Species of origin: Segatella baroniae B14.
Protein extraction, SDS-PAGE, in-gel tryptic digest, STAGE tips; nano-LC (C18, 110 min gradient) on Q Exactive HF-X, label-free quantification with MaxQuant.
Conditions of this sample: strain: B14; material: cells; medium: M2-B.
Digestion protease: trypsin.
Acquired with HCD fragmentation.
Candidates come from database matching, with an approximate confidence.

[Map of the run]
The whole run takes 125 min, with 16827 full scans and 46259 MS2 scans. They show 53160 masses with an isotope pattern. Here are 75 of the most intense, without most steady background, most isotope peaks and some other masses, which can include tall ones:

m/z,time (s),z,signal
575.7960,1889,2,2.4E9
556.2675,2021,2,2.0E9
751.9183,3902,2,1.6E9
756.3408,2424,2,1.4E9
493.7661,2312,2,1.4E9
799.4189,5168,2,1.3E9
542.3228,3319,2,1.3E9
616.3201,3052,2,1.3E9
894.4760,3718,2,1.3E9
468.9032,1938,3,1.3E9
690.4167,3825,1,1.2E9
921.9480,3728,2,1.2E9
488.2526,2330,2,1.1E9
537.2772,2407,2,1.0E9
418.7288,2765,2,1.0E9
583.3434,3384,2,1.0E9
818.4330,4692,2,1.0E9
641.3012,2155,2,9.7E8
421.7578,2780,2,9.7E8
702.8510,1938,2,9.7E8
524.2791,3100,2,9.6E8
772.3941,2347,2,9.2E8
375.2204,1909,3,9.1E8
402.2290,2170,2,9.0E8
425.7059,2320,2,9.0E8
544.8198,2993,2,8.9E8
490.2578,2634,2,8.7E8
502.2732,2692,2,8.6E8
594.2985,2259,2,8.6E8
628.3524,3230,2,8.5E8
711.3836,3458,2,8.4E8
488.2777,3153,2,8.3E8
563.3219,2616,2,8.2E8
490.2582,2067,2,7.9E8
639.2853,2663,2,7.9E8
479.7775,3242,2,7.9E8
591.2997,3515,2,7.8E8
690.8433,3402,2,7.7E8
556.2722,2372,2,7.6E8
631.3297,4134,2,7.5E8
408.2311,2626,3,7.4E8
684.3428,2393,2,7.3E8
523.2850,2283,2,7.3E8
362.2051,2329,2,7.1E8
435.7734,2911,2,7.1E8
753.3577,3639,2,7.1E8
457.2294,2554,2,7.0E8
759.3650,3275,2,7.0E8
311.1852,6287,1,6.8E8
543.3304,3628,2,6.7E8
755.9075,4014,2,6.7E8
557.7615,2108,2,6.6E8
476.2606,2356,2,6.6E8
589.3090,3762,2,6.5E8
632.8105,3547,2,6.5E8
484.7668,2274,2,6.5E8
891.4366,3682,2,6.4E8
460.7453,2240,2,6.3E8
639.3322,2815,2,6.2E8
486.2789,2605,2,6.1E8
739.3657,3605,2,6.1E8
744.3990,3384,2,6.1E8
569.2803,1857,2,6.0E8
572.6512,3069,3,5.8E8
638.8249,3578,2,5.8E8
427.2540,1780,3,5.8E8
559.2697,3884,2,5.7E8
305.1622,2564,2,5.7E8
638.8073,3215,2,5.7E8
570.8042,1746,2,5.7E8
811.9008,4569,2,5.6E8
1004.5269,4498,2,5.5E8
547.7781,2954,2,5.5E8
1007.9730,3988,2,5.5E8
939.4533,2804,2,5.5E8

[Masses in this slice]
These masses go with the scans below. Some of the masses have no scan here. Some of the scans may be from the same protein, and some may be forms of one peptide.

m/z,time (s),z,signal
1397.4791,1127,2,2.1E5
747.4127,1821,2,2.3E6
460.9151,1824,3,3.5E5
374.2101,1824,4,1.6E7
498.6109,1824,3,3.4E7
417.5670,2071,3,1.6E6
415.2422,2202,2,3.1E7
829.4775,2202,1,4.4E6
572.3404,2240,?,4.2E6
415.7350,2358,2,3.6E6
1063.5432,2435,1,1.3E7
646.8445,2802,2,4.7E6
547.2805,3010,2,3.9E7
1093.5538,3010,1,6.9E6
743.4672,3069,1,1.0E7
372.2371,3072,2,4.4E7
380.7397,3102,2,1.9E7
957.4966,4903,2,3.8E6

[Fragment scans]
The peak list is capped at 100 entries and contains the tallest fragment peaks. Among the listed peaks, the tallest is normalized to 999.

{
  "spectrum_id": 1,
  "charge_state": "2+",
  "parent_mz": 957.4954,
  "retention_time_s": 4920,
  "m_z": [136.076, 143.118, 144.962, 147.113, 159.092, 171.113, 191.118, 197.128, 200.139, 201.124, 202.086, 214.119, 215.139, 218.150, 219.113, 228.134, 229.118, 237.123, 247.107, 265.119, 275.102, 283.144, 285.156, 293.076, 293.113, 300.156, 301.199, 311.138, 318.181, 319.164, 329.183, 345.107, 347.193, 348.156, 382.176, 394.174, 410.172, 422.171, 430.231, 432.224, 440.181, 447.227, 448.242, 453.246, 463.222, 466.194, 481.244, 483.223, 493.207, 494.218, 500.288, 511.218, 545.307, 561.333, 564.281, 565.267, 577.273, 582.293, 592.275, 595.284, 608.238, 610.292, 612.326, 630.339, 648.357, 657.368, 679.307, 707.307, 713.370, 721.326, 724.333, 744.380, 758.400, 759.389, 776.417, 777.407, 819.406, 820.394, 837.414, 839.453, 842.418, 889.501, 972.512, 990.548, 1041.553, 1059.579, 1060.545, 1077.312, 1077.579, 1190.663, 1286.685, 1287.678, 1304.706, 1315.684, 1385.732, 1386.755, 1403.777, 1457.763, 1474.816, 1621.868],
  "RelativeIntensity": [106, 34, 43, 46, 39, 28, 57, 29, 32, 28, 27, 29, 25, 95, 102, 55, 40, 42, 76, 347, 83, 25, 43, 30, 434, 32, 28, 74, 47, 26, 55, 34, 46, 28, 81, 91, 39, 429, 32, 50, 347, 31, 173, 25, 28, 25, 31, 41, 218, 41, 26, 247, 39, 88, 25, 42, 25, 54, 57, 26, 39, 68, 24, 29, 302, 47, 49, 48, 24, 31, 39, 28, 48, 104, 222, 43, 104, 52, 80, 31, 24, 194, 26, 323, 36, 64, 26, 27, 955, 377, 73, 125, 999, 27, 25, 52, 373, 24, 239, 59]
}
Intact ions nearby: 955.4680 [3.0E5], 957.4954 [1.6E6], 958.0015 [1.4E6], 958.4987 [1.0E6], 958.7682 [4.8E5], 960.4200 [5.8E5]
Candidates: {"EYFAVNLSTLQSLTEAK": "very strong"}
Ion assignments:
| m/z | ion |
|---|---|
| 1304.706 | y(12) |
| 1077.579 | y(10) |
| 293.113 | b(2) |
| 422.171 | b(3)-H2O |
| 1190.663 | y(11) |
| 1403.777 | y(13) |
| 265.119 | a(2) |
| 440.181 | b(3) |
| 990.548 | y(9) |
| 648.357 | y(6) |
| 511.218 | b(4) |
| 1474.816 | y(14) |
| 776.417 | y(7) |
| 493.207 | b(4)-H2O |
| 889.501 | y(8) |
| 448.242 | y(4) |
| 1287.678 | y(12)-NH3 |
| 136.076 | immonium Y |
| 759.389 | y(7)-NH3 |
| 819.406 | b(7)-H2O |
| 219.113 | int. FA |
| 218.150 | y(2) |
| 275.102 | b(2)-H2O |
| 382.176 | int. YFA |
| 837.414 | b(7) |
| 311.138 | int. YF |
| 1286.685 | y(12)-H2O |
| 610.292 | b(5) |
| 1059.579 | y(10)-H2O |
| 1621.868 | y(15) |
| 191.118 | int. FA-CO |
| 592.275 | b(5)-H2O |
| 329.183 | y(3)-H2O |
| 228.134 | int. NL |
| 582.293 | a(5) |
| 1386.755 | y(13)-NH3 |
| 820.394 | b(7)-NH3 |
| 432.224 | int. FAVN |
| 758.400 | y(7)-H2O |
| 707.307 | b(6)-NH3 |
| 318.181 | int. FAV |
| 147.113 | y(1) |
| 347.193 | y(3) |
| 285.156 | int. AVN |
| 483.223 | a(4) |
| 724.333 | b(6) |
| 143.118 | int. AV-CO |
| 200.139 | y(2)-H2O |
| 430.231 | y(4)-H2O |
| 481.244 | int. YFAV |
| 630.339 | y(6)-H2O |
| 197.128 | int. TL-H2O |
| 214.119 | int. VN |
| 201.124 | y(2)-NH3 |
| 171.113 | int. AV |
| 1060.545 | y(10)-NH3 |
| 283.144 | int. YF-CO |
| 215.139 | int. TL |

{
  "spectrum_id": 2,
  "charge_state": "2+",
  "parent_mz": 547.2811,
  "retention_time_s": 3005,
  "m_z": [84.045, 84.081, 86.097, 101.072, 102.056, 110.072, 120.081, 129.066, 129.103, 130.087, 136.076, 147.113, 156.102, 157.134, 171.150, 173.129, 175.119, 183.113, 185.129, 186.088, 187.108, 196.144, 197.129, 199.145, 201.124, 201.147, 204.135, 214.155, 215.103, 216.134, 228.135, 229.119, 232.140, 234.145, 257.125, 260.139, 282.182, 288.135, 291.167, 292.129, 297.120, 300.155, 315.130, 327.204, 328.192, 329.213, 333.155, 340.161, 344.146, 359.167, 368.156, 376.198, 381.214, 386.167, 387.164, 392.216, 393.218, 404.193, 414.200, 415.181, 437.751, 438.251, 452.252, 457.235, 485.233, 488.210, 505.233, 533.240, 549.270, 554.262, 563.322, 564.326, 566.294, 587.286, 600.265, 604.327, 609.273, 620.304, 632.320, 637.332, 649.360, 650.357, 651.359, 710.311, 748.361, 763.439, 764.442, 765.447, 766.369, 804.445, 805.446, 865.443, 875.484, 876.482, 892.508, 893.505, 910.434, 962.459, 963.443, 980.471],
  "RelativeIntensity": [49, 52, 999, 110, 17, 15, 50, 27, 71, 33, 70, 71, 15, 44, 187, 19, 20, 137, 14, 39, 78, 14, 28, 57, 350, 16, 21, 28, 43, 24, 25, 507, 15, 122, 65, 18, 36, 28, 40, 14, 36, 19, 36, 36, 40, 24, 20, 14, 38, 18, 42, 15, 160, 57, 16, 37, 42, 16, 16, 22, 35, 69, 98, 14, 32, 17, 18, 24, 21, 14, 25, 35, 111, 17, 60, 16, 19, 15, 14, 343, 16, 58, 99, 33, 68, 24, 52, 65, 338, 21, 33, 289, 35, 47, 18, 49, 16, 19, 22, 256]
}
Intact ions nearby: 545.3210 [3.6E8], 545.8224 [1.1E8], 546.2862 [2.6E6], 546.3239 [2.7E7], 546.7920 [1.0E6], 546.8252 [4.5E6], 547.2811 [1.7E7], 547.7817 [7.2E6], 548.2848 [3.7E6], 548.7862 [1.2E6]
Candidates: {"IDVEANAFSK": "very strong"}
Ion assignments:
| m/z | ion |
|---|---|
| 86.097 | immonium L/I |
| 229.119 | b(2) |
| 201.124 | a(2) |
| 637.332 | y(6) |
| 766.369 | y(7) |
| 865.443 | y(8) |
| 980.471 | y(9) |
| 381.214 | y(3) |
| 234.145 | y(2) |
| 566.294 | y(5) |
| 452.252 | y(4) |
| 187.108 | int. DV-CO |
| 129.103 | y(1)-H2O |
| 147.113 | y(1) |
| 748.361 | y(7)-H2O |
| 257.125 | int. ANA |
| 386.167 | int. EANA |
| 84.081 | immonium K-NH3 |
| 120.081 | immonium F |
| 84.045 | immonium E-H2O |
| 215.103 | int. DV |
| 186.088 | int. AN |
| 344.146 | int. DVE |
| 315.130 | int. EAN |
| 297.120 | int. EAN-H2O |
| 130.087 | y(1)-NH3 |
| 216.134 | y(2)-H2O |
| 963.443 | y(9)-NH3 |
| 415.181 | int. DVEA |
| 549.270 | y(5)-NH3 |
| 333.155 | int. NAF |
| 300.155 | int. VEA |
| 962.459 | y(9)-H2O |
| 102.056 | immonium E |
| 414.200 | int. VEAN |
| 404.193 | int. ANAF |
| 620.304 | y(6)-NH3 |
| 457.235 | b(4) |

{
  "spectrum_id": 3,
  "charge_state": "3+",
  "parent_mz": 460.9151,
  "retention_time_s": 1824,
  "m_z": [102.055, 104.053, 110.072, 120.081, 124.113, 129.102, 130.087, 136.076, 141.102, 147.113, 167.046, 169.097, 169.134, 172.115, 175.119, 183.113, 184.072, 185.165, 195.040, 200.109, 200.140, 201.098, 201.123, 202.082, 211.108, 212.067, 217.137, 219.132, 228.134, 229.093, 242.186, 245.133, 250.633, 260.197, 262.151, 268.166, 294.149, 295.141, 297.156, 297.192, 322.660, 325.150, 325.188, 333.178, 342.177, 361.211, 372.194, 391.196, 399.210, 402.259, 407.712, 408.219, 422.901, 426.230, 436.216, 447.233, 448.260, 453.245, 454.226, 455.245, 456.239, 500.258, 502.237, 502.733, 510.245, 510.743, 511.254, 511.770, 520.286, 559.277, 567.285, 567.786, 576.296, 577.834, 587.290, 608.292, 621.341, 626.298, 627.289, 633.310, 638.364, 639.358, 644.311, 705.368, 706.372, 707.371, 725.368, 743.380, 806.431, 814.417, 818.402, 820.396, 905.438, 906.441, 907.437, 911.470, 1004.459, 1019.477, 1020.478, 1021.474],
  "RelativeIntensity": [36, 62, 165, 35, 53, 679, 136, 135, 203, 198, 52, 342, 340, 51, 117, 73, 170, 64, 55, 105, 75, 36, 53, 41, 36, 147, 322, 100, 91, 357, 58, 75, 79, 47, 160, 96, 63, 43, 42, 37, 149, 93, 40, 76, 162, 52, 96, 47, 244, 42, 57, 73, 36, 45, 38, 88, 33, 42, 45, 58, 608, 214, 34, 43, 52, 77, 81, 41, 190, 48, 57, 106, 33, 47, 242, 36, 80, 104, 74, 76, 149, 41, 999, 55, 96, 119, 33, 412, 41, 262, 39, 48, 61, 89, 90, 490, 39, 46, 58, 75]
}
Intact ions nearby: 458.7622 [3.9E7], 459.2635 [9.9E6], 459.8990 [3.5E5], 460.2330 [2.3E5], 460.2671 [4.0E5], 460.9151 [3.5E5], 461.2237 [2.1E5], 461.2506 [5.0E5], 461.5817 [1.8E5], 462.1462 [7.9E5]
Candidates: {"NNLKPAVGSTHSR": "very strong"}
Ion assignments:
| m/z | ion |
|---|---|
| 644.311 | y(6) |
| 456.239 | y(9)++ |
| 911.470 | y(9) |
| 743.380 | y(7) |
| 229.093 | b(2) |
| 169.097 | int. PA |
| 814.417 | y(8) |
| 399.210 | y(3) |
| 587.290 | y(5) |
| 500.258 | y(4) |
| 141.102 | int. PA-CO |
| 520.286 | y(10)++ |
| 110.072 | immonium H |
| 342.177 | b(3) |
| 262.151 | y(2) |
| 322.660 | y(6)++ |
| 638.364 | b(6) |
| 212.067 | b(2)-NH3 |
| 175.119 | y(1) |
| 200.109 | y(3)++ |
| 626.298 | y(6)-H2O |
| 268.166 | int. PAV |
| 372.194 | y(7)++ |
| 325.150 | b(3)-NH3 |
| 228.134 | int. NL |
| 447.233 | y(9)-H2O++ |
| 621.341 | b(6)-NH3 |
| 250.633 | y(4)++ |
| 200.140 | int. NL-CO |
| 627.289 | y(6)-NH3 |
| 294.149 | y(5)++ |
| 242.186 | int. LK |
| 455.245 | precursor-NH3+++ |
| 407.712 | y(8)++ |
| 453.245 | b(4)-NH3 |
| 511.770 | y(10)-NH3++ |
| 325.188 | int. PAVG |
| 297.192 | int. KPA |
| 422.901 | y(12)+++ |
| 201.098 | a(2) |
| 725.368 | y(7)-H2O |

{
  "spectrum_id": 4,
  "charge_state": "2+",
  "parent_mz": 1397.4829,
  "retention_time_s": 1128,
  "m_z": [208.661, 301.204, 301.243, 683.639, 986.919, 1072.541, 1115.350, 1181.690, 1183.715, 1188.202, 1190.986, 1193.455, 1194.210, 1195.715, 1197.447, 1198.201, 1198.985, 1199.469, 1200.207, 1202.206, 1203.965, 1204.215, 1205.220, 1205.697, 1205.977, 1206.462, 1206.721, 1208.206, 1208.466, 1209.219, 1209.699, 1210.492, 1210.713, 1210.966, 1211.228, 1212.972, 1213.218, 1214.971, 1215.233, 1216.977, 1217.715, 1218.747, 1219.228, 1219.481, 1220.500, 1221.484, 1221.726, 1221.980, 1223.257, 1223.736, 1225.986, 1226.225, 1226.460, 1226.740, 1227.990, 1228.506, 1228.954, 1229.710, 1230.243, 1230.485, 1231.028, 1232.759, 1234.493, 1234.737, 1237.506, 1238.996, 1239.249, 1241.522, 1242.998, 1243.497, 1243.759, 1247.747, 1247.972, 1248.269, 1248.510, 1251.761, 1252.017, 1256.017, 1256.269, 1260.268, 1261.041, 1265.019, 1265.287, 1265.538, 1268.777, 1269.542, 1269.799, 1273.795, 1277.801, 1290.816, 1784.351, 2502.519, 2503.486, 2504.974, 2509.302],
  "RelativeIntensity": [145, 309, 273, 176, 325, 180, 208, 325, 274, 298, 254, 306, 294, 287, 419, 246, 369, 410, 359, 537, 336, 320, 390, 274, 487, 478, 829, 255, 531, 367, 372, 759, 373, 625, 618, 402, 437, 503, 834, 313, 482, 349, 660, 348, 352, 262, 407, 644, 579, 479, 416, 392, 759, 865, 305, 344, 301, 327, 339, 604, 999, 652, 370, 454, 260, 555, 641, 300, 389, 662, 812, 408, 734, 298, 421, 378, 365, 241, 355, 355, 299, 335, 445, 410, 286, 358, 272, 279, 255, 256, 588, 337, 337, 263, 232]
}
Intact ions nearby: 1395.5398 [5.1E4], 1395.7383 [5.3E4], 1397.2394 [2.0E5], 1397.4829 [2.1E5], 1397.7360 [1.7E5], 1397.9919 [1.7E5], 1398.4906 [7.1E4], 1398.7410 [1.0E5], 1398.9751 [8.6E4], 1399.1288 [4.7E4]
Candidates: unidentified

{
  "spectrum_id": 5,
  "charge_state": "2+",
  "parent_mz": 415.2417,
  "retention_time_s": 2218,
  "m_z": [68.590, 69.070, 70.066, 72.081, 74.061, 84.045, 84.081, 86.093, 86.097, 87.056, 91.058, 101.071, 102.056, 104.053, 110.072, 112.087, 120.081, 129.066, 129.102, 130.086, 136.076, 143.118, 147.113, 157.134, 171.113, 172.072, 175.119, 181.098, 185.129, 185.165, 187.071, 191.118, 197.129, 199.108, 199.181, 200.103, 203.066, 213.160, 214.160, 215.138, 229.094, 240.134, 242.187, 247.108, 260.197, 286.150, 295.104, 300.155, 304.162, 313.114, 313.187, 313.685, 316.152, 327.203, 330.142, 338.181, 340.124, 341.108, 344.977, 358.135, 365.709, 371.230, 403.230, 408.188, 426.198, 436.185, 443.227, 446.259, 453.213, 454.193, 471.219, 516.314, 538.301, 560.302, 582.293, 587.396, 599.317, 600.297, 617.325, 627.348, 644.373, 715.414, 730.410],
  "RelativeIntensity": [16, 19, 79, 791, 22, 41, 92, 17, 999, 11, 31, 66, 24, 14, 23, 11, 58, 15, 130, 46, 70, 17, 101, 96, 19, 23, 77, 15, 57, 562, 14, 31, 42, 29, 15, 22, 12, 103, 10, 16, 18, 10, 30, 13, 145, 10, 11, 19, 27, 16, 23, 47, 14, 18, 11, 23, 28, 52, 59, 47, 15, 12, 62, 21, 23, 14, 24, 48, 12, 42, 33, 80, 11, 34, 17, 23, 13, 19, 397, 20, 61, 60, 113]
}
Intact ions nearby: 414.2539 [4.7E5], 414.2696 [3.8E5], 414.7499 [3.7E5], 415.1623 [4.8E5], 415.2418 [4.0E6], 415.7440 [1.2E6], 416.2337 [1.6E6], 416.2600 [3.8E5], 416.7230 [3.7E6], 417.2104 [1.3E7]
Candidates: {"VLGNGELK": "very strong"}
Ion assignments:
| m/z | ion |
|---|---|
| 86.097 | immonium L/I |
| 72.081 | immonium V |
| 185.165 | a(2) |
| 617.325 | y(6) |
| 260.197 | y(2) |
| 129.102 | y(1)-H2O |
| 730.410 | y(7) |
| 213.160 | b(2) |
| 147.113 | y(1) |
| 84.081 | immonium K-NH3 |
| 446.259 | y(4) |
| 358.135 | int. GNGE |
| 130.086 | y(1)-NH3 |
| 84.045 | immonium E-H2O |
| 560.302 | y(5) |
| 242.187 | a(3) |
| 102.056 | immonium E |
| 172.072 | int. GN |
| 171.113 | int. LG |
| 300.155 | int. GEL |
| 600.297 | y(6)-NH3 |
| 229.094 | int. GNG |
| 143.118 | int. LG-CO |
| 365.709 | y(7)++ |
| 187.071 | int. GE |
| 599.317 | y(6)-H2O |
| 371.230 | y(3)-H2O |
| 87.056 | immonium N |

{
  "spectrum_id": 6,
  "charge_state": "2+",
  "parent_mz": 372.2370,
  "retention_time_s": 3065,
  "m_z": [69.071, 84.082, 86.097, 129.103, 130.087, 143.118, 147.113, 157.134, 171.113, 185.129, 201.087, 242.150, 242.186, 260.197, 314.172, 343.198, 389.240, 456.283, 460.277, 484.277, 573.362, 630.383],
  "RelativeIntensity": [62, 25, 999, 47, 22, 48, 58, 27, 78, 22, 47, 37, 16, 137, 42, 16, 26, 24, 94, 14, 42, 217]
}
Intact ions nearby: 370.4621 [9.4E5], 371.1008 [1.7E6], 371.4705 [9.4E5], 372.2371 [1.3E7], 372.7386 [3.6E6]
Candidates: {"IGIAELK": "very strong"}
Ion assignments:
| m/z | ion |
|---|---|
| 86.097 | immonium L/I |
| 630.383 | y(6) |
| 260.197 | y(2) |
| 460.277 | y(4) |
| 171.113 | b(2) |
| 147.113 | y(1) |
| 143.118 | a(2) |
| 201.087 | int. AE |
| 129.103 | y(1)-H2O |
| 314.172 | int. IAE |
| 573.362 | y(5) |
| 242.150 | int. GIA |
| 157.134 | int. IA-CO |
| 389.240 | y(3) |
| 84.082 | immonium K-NH3 |
| 456.283 | a(5) |
| 185.129 | int. IA |
| 130.087 | y(1)-NH3 |
| 242.186 | y(2)-H2O |
| 484.277 | b(5) |

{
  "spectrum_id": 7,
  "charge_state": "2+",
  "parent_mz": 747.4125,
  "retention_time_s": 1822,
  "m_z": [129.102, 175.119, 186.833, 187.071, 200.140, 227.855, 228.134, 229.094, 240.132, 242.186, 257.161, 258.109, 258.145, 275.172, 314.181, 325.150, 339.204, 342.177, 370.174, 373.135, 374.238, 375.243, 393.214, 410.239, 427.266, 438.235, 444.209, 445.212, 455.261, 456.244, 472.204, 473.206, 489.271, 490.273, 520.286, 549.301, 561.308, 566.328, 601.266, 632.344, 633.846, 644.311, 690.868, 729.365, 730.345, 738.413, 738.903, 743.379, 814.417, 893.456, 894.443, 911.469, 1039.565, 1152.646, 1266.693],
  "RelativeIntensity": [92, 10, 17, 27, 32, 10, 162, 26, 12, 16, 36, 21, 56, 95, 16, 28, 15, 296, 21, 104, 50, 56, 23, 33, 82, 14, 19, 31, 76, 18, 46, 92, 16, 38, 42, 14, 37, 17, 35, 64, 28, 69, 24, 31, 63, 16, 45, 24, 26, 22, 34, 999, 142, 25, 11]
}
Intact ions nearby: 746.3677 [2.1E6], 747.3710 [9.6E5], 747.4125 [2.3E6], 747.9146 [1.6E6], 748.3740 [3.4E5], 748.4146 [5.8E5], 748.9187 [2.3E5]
Compared with scan 3, the neutral mass is about 113.09 Da heavier. The peaks in common include scan 3's y(1), y(6), y(7), y(8), y(9) and y(10)++. Shifted by that mass: that scan's b(2) to 342.177 (b(3) here), b(3) to 455.261 (b(4) here).
Candidates: {"LNNLKPAVGSTHSR": "very strong"}
Ion assignments:
| m/z | ion |
|---|---|
| 911.469 | y(9) |
| 342.177 | b(3) |
| 228.134 | b(2) |
| 1039.565 | y(10) |
| 427.266 | a(4) |
| 455.261 | b(4) |
| 644.311 | y(6) |
| 738.903 | precursor-NH3++ |
| 520.286 | y(10)++ |
| 894.443 | y(9)-NH3 |
| 200.140 | a(2) |
| 325.150 | b(3)-NH3 |
| 633.846 | y(12)++ |
| 229.094 | int. NN |
| 814.417 | y(8) |
| 1152.646 | y(11) |
| 743.379 | y(7) |
| 690.868 | y(13)++ |
| 893.456 | y(9)-H2O |
| 566.328 | b(5)-NH3 |
| 738.413 | precursor-H2O++ |
| 489.271 | b(10)-NH3++ |
| 314.181 | a(3) |
| 242.186 | int. LK |
| 438.235 | b(4)-NH3 |
| 1266.693 | y(12) |
| 175.119 | y(1) |

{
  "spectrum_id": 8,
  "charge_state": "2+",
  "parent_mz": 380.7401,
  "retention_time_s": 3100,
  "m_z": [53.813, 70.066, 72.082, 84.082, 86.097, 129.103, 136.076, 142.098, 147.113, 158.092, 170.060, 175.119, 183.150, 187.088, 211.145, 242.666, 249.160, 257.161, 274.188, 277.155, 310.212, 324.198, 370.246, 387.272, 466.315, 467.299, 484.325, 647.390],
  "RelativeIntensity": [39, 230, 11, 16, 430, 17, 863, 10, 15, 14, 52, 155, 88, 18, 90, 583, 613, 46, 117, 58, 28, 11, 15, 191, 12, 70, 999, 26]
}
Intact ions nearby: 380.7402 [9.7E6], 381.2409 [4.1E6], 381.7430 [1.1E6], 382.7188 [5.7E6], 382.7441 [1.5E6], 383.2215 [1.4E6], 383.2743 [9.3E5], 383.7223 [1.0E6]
Candidates: {"IPKAGFK": "moderate"}
Ion assignments:
| m/z | ion |
|---|---|
| 86.097 | immonium L/I |
| 70.066 | immonium P |
| 211.145 | b(2) |
| 183.150 | a(2) |
| 467.299 | b(5) |
| 277.155 | y(2)-NH3 |
| 257.161 | int. KAG |
| 647.390 | y(6) |
| 129.103 | y(1)-H2O |
| 84.082 | immonium K-NH3 |
| 147.113 | y(1) |
| 324.198 | y(6)++ |

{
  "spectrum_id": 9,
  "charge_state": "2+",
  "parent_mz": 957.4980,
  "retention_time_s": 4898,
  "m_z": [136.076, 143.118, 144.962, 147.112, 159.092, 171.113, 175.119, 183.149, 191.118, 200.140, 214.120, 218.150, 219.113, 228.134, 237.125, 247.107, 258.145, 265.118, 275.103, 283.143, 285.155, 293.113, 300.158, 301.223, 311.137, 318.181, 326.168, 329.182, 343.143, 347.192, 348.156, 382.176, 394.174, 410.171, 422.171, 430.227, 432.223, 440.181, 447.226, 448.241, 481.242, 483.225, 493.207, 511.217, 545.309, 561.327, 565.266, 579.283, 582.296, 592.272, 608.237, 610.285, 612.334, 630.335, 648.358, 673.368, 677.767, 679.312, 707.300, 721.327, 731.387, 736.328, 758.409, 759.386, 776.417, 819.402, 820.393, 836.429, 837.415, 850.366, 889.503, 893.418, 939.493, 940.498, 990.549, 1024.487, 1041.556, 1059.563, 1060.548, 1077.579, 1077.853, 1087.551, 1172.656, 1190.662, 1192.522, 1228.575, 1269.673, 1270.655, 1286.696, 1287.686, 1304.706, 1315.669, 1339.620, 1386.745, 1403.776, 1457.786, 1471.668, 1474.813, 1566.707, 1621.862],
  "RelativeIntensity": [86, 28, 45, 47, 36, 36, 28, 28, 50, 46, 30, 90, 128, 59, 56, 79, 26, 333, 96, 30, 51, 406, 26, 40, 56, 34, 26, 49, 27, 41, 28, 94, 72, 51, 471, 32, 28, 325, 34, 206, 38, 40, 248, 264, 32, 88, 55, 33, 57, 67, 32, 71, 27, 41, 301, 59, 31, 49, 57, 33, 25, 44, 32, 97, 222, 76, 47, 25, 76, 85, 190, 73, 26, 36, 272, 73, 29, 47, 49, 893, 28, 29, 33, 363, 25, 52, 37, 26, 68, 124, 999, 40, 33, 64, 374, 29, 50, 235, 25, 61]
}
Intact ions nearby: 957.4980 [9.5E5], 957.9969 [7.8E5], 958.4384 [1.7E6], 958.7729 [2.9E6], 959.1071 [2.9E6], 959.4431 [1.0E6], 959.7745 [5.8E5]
Same precursor as scan 1 and at about the same time. Recurring here: that scan's y(7), y(8), y(9), y(10), y(11), y(12), y(13) and y(14).
Candidates: {"EYFAVNLSTLQSLTEAK": "very strong"}
Ion assignments:
| m/z | ion |
|---|---|
| 1304.706 | y(12) |
| 1077.579 | y(10) |
| 422.171 | b(3)-H2O |
| 293.113 | b(2) |
| 1403.776 | y(13) |
| 1190.662 | y(11) |
| 265.118 | a(2) |
| 440.181 | b(3) |
| 648.358 | y(6) |
| 990.549 | y(9) |
| 511.217 | b(4) |
| 493.207 | b(4)-H2O |
| 1474.813 | y(14) |
| 776.417 | y(7) |
| 448.241 | y(4) |
| 889.503 | y(8) |
| 219.113 | int. FA |
| 1287.686 | y(12)-NH3 |
| 759.386 | y(7)-NH3 |
| 275.103 | b(2)-H2O |
| 382.176 | int. YFA |
| 218.150 | y(2) |
| 561.327 | y(5) |
| 136.076 | immonium Y |
| 819.402 | b(7)-H2O |
| 837.415 | b(7) |
| 610.285 | b(5) |
| 1286.696 | y(12)-H2O |
| 592.272 | b(5)-H2O |
| 1386.745 | y(13)-NH3 |
| 228.134 | int. NL |
| 582.296 | a(5) |
| 707.300 | b(6)-NH3 |
| 311.137 | int. YF |
| 285.155 | int. AVN |
| 191.118 | int. FA-CO |
| 329.182 | y(3)-H2O |
| 1060.548 | y(10)-NH3 |
| 1059.563 | y(10)-H2O |
| 820.393 | b(7)-NH3 |
| 147.112 | y(1) |
| 200.140 | y(2)-H2O |
| 347.192 | y(3) |
| 483.225 | a(4) |
| 481.242 | int. YFAV |
| 171.113 | int. AV |
| 318.181 | int. FAV |
| 1172.656 | y(11)-H2O |
| 430.227 | y(4)-H2O |
| 758.409 | y(7)-H2O |
| 214.120 | int. VN |
| 283.143 | int. YF-CO |
| 1457.786 | y(14)-NH3 |
| 143.118 | int. AV-CO |
| 432.223 | int. FAVN |
Probably mixed in: NPFTFENPMNPIDQGFMGYGQNVQK [z=3] - y(6) 673.368, b(6) 736.328, y(7) 836.429, y(9) 1024.487, y(11) 1228.575, y(13) 1471.668

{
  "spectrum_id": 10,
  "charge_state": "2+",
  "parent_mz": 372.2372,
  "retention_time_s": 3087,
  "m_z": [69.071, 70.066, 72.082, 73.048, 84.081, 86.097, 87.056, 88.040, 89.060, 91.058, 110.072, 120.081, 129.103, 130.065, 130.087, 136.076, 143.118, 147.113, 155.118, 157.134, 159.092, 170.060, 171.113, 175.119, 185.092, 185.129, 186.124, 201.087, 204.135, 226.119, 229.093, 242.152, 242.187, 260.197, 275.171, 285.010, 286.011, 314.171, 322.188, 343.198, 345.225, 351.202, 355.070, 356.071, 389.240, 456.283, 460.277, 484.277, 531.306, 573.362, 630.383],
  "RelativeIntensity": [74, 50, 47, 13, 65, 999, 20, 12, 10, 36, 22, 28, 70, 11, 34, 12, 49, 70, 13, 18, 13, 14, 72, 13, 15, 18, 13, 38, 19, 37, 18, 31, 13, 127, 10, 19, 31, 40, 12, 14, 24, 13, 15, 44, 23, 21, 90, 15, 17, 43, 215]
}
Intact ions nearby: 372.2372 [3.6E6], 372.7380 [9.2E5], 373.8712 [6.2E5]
Same precursor as scan 6 and at about the same time. Shared peaks include scan 6's b(2), b(5), y(1), y(2), y(3), y(4), y(5) and y(6).
Candidates: {"IGIAELK": "very strong"}
Ion assignments:
| m/z | ion |
|---|---|
| 86.097 | immonium L/I |
| 630.383 | y(6) |
| 260.197 | y(2) |
| 460.277 | y(4) |
| 171.113 | b(2) |
| 129.103 | y(1)-H2O |
| 147.113 | y(1) |
| 84.081 | immonium K-NH3 |
| 143.118 | a(2) |
| 573.362 | y(5) |
| 314.171 | int. IAE |
| 201.087 | int. AE |
| 130.087 | y(1)-NH3 |
| 242.152 | int. GIA |
| 389.240 | y(3) |
| 456.283 | a(5) |
| 185.129 | int. IA |
| 157.134 | int. IA-CO |
| 484.277 | b(5) |
| 242.187 | y(2)-H2O |

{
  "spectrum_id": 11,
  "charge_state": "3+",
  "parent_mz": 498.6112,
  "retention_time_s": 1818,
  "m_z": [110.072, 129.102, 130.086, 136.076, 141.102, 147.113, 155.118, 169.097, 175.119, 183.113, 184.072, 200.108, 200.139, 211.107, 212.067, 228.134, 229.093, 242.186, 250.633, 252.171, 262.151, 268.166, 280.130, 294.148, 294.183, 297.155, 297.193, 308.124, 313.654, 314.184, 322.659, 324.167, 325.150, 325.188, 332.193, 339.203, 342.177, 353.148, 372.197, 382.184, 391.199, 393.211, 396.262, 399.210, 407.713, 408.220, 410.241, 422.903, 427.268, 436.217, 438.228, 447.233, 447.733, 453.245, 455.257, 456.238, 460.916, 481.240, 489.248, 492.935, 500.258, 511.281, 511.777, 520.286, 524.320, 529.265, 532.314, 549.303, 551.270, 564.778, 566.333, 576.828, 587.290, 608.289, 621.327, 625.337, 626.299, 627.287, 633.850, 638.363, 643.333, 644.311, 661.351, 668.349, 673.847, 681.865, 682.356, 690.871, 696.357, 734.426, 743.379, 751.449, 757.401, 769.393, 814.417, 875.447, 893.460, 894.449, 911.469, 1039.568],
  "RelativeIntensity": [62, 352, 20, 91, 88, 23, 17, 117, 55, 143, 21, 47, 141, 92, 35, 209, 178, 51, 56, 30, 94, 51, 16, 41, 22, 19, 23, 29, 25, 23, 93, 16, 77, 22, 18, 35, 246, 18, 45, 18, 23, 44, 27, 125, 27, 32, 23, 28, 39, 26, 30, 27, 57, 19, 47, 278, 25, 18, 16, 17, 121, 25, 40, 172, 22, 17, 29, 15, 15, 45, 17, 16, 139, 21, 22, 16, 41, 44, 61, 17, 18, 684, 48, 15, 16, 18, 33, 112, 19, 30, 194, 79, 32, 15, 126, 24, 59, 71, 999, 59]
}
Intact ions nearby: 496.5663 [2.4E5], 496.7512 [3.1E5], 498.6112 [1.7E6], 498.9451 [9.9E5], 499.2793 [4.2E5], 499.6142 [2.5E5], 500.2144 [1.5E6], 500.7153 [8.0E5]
Same neutral mass as scan 7, at another charge and at about the same time. The peaks in common include that scan's y(6), y(7), y(8), y(9), y(10), y(10)++, y(12)++ and y(13)++.
Candidates: {"LNNLKPAVGSTHSR": "very strong"}
Ion assignments:
| m/z | ion |
|---|---|
| 911.469 | y(9) |
| 644.311 | y(6) |
| 456.238 | y(9)++ |
| 342.177 | b(3) |
| 228.134 | b(2) |
| 743.379 | y(7) |
| 229.093 | int. NN |
| 520.286 | y(10)++ |
| 200.139 | a(2) |
| 587.290 | y(5) |
| 814.417 | y(8) |
| 399.210 | y(3) |
| 500.258 | y(4) |
| 169.097 | int. PA |
| 690.871 | y(13)++ |
| 262.151 | y(2) |
| 322.659 | y(6)++ |
| 211.107 | b(2)-NH3 |
| 141.102 | int. PA-CO |
| 751.449 | b(7) |
| 325.150 | b(3)-NH3 |
| 894.449 | y(9)-NH3 |
| 110.072 | immonium H |
| 633.850 | y(12)++ |
| 1039.568 | y(10) |
| 893.460 | y(9)-H2O |
| 250.633 | y(4)++ |
| 175.119 | y(1) |
| 268.166 | int. PAV |
| 242.186 | int. LK |
| 200.108 | y(3)++ |
| 455.257 | b(4) |
| 372.197 | y(7)++ |
| 627.287 | y(6)-NH3 |
| 626.299 | y(6)-H2O |
| 294.148 | y(5)++ |
| 511.777 | y(10)-NH3++ |
| 427.268 | a(4) |
| 682.356 | y(13)-NH3++ |
| 734.426 | b(7)-NH3 |
| 422.903 | y(12)+++ |
| 396.262 | int. KPAV |
| 407.713 | y(8)++ |
| 447.233 | y(9)-H2O++ |
| 460.916 | y(13)+++ |
| 313.654 | y(6)-H2O++ |
| 511.281 | y(10)-H2O++ |
| 314.184 | a(3) |
| 297.193 | int. KPA |
| 325.188 | int. PAVG |
| 382.184 | y(3)-NH3 |
| 681.865 | y(13)-H2O++ |
| 332.193 | b(6)-NH3++ |
| 566.333 | b(5)-NH3 |
| 492.935 | precursor-NH3+++ |
| 324.167 | b(3)-H2O |
| 576.828 | y(11)++ |
| 625.337 | y(12)-NH3++ |

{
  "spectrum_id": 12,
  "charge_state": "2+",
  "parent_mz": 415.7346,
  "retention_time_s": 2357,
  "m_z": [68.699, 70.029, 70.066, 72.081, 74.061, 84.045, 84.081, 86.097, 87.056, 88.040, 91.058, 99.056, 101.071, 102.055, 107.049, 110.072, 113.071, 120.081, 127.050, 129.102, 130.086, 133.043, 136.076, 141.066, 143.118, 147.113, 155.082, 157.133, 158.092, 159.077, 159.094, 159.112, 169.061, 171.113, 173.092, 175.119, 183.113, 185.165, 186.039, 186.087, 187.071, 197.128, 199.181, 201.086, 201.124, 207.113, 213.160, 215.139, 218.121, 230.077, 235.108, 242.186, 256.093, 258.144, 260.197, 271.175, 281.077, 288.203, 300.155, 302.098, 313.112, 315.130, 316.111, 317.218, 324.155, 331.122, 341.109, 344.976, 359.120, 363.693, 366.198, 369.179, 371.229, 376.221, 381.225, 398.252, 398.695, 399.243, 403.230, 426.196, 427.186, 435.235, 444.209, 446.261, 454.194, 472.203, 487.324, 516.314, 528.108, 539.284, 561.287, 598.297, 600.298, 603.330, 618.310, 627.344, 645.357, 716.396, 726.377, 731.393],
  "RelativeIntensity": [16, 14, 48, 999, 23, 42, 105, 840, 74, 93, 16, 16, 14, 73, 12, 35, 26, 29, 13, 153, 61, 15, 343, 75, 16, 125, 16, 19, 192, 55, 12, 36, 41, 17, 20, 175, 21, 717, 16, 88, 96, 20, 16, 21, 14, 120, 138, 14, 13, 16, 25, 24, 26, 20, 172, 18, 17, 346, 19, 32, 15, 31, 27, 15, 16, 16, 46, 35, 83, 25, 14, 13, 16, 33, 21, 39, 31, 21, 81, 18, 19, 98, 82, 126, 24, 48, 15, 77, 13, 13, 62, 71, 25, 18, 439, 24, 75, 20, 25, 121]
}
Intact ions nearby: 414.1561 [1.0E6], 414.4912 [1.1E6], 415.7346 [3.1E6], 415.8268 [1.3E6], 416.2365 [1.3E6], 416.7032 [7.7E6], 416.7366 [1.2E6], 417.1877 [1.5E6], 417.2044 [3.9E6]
Relative to scan 5, the neutral mass is about 0.99 Da heavier. The peaks in common include scan 5's b(2), y(1), y(2) and y(4). Moved by the same mass, divided by the ion's charge: that scan's y(5) to 561.287, y(6) to 618.310, y(7) to 731.393, y(7)++ to 366.198.
Candidates: {"VLGN(+0.98)GELK": "very strong"}
Ion assignments:
| m/z | ion |
|---|---|
| 72.081 | immonium V |
| 86.097 | immonium L/I |
| 185.165 | a(2) |
| 618.310 | y(6) |
| 260.197 | y(2) |
| 129.102 | y(1)-H2O |
| 213.160 | b(2) |
| 446.261 | y(4) |
| 147.113 | y(1) |
| 731.393 | y(7) |
| 84.081 | immonium K-NH3 |
| 187.071 | int. GE |
| 359.120 | int. GN(+0.98)GE |
| 102.055 | immonium E |
| 561.287 | y(5) |
| 130.086 | y(1)-NH3 |
| 159.077 | int. GE-CO |
| 84.045 | immonium E-H2O |
| 169.061 | int. GE-H2O |
| 302.098 | int. N(+0.98)GE |
| 600.298 | y(6)-H2O |
| 242.186 | a(3) |
| 300.155 | int. GEL |
| 171.113 | int. LG |
| 143.118 | int. LG-CO |
| 371.229 | y(3)-H2O |
| 230.077 | int. GN(+0.98)G |
| 366.198 | y(7)++ |

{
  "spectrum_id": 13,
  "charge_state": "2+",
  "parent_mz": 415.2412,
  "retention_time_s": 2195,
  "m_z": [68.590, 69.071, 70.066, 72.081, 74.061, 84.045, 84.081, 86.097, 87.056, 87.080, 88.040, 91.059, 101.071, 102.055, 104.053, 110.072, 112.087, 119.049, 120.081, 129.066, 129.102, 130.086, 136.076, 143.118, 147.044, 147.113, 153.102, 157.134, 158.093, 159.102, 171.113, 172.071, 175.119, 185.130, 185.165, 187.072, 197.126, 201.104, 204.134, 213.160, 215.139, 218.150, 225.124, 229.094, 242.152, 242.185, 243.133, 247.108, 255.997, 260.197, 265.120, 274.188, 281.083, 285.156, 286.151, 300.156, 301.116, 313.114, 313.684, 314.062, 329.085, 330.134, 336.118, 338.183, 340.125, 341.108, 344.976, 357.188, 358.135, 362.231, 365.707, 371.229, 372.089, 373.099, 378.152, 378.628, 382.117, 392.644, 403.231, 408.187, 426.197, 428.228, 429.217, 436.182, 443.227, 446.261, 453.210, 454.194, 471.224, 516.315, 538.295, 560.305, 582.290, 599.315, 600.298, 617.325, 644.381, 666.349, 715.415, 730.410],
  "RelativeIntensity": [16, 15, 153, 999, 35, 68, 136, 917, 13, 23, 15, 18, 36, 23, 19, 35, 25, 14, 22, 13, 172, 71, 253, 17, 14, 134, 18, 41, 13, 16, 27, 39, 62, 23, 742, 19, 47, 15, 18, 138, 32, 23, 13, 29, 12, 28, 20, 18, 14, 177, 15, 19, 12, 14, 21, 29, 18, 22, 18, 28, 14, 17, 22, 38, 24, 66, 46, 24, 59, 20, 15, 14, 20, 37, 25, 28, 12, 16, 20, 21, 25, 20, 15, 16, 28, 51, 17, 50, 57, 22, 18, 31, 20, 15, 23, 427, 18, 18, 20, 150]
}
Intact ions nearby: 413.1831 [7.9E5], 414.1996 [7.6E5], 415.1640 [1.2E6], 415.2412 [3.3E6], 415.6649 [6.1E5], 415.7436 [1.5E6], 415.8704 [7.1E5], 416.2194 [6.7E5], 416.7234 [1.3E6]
The same precursor as scan 5 and at about the same time. Recurring here: that scan's b(2), y(1), y(2), y(4), y(5), y(6), y(7) and y(7)++.
Candidates: {"VLGNGELK": "very strong"}
Ion assignments:
| m/z | ion |
|---|---|
| 72.081 | immonium V |
| 86.097 | immonium L/I |
| 185.165 | a(2) |
| 617.325 | y(6) |
| 260.197 | y(2) |
| 129.102 | y(1)-H2O |
| 730.410 | y(7) |
| 213.160 | b(2) |
| 84.081 | immonium K-NH3 |
| 147.113 | y(1) |
| 130.086 | y(1)-NH3 |
| 84.045 | immonium E-H2O |
| 358.135 | int. GNGE |
| 446.261 | y(4) |
| 172.071 | int. GN |
| 215.139 | int. EL-CO |
| 560.305 | y(5) |
| 300.156 | int. GEL |
| 229.094 | int. GNG |
| 242.185 | a(3) |
| 171.113 | int. LG |
| 600.298 | y(6)-NH3 |
| 102.055 | immonium E |
| 243.133 | int. EL |
| 187.072 | int. GE |
| 666.349 | b(7)-NH3 |
| 301.116 | int. NGE |
| 143.118 | int. LG-CO |
| 599.315 | y(6)-H2O |
| 365.707 | y(7)++ |
| 285.156 | int. LGN |
| 371.229 | y(3)-H2O |
| 225.124 | int. EL-H2O |
| 87.056 | immonium N |

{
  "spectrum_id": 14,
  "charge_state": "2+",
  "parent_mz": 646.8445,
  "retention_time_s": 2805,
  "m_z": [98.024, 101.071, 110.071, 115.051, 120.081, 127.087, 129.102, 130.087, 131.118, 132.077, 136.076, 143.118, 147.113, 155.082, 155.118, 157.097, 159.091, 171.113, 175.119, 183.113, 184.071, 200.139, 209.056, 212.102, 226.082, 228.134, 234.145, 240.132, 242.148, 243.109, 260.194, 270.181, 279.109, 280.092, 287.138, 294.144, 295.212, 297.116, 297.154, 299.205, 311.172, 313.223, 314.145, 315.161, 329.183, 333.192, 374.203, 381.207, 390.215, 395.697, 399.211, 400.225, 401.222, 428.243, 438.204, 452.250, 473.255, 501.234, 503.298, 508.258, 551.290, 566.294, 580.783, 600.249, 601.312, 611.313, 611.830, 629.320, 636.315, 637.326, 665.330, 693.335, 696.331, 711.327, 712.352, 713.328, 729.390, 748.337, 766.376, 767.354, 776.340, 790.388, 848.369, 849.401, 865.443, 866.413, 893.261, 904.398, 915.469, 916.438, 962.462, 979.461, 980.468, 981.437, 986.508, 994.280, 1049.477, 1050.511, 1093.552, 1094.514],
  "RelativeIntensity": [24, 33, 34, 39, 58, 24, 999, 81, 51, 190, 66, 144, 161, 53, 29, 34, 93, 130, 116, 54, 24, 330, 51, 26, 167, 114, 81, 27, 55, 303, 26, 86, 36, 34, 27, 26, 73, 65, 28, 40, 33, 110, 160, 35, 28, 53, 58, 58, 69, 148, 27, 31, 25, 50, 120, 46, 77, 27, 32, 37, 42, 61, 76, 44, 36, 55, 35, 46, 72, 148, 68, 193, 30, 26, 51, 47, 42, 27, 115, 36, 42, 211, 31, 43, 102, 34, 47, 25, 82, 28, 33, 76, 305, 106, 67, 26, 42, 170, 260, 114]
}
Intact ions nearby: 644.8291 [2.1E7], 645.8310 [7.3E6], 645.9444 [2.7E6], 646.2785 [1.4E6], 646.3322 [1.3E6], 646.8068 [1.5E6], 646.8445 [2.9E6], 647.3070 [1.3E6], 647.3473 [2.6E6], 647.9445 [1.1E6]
Against scan 2, the neutral mass is about 199.13 Da heavier. Shared peaks include scan 2's y(1), y(2), y(4), y(5), y(6), y(7), y(8) and y(9).
Candidates: {"AKIDVEANAFSK": "very strong"}
Ion assignments:
| m/z | ion |
|---|---|
| 129.102 | y(1)-H2O |
| 200.139 | b(2) |
| 980.468 | y(9) |
| 1093.552 | y(10) |
| 147.113 | y(1) |
| 637.326 | y(6) |
| 766.376 | y(7) |
| 313.223 | b(3) |
| 865.443 | y(8) |
| 130.087 | y(1)-NH3 |
| 234.145 | y(2) |
| 295.212 | b(3)-H2O |
| 566.294 | y(5) |
| 120.081 | immonium F |
| 183.113 | b(2)-NH3 |
| 452.250 | y(4) |
| 962.462 | y(9)-H2O |
Probably mixed in: NQAWQNIGSM(+15.99)K [z=2] - b(2) 243.109, b(3) 314.145, y(4) 438.204, y(6) 665.330, y(8) 979.461, y(9) 1050.511

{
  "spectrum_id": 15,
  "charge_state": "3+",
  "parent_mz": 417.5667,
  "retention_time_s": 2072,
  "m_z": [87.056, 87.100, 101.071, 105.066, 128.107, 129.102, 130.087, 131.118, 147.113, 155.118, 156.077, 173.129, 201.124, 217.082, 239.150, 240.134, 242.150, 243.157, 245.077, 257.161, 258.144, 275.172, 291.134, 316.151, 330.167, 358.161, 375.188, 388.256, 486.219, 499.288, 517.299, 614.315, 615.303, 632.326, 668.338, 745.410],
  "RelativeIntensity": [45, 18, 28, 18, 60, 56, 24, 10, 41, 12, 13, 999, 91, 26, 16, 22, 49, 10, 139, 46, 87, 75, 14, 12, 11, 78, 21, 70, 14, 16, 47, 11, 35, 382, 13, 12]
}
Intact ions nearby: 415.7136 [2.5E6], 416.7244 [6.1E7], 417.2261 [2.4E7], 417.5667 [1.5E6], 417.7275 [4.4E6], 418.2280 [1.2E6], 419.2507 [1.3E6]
Candidates: {"LNNLKPAVGSTH": "weak"}
Ion assignments:
| m/z | ion |
|---|---|
| 87.056 | immonium N |
| 668.338 | y(7) |
| 156.077 | y(1) |

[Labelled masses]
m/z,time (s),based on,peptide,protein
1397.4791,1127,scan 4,unassigned,-
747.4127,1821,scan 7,LNNLKPAVGSTHSR,rplO
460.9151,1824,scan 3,NNLKPAVGSTHSR,rplO
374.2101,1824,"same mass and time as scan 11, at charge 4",LNNLKPAVGSTHSR,rplO
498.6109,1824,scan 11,LNNLKPAVGSTHSR,rplO
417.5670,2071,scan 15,LNNLKPAVGSTH (only a guess),"rplO, if the peptide is right"
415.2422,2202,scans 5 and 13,VLGNGELK,rplO
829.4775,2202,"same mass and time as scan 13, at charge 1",VLGNGELK,rplO
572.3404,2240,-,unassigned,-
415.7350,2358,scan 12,VLGN(+0.98)GELK,rplO
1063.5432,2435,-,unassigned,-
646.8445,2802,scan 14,AKIDVEANAFSK,rplO
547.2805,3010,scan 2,IDVEANAFSK,rplO
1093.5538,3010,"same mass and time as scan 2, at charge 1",IDVEANAFSK,rplO
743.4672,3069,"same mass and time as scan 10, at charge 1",IGIAELK,rplO
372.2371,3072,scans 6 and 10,IGIAELK,rplO
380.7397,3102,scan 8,IPKAGFK (uncertain),"rplO, if the peptide is right"
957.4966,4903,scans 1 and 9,EYFAVNLSTLQSLTEAK,rplO

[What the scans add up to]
- Scans 1, 2, 3, 5, 6, 7, 9, 10, 11, 12, 13 and 14: 7 peptides of Large ribosomal subunit protein uL15 (rplO, D8E042, Segatella baroniae). These scans cover residues 3-16, 73-89, 94-100 and 113-132 of its 148 residues. Scans 8 and 15 may belong here too.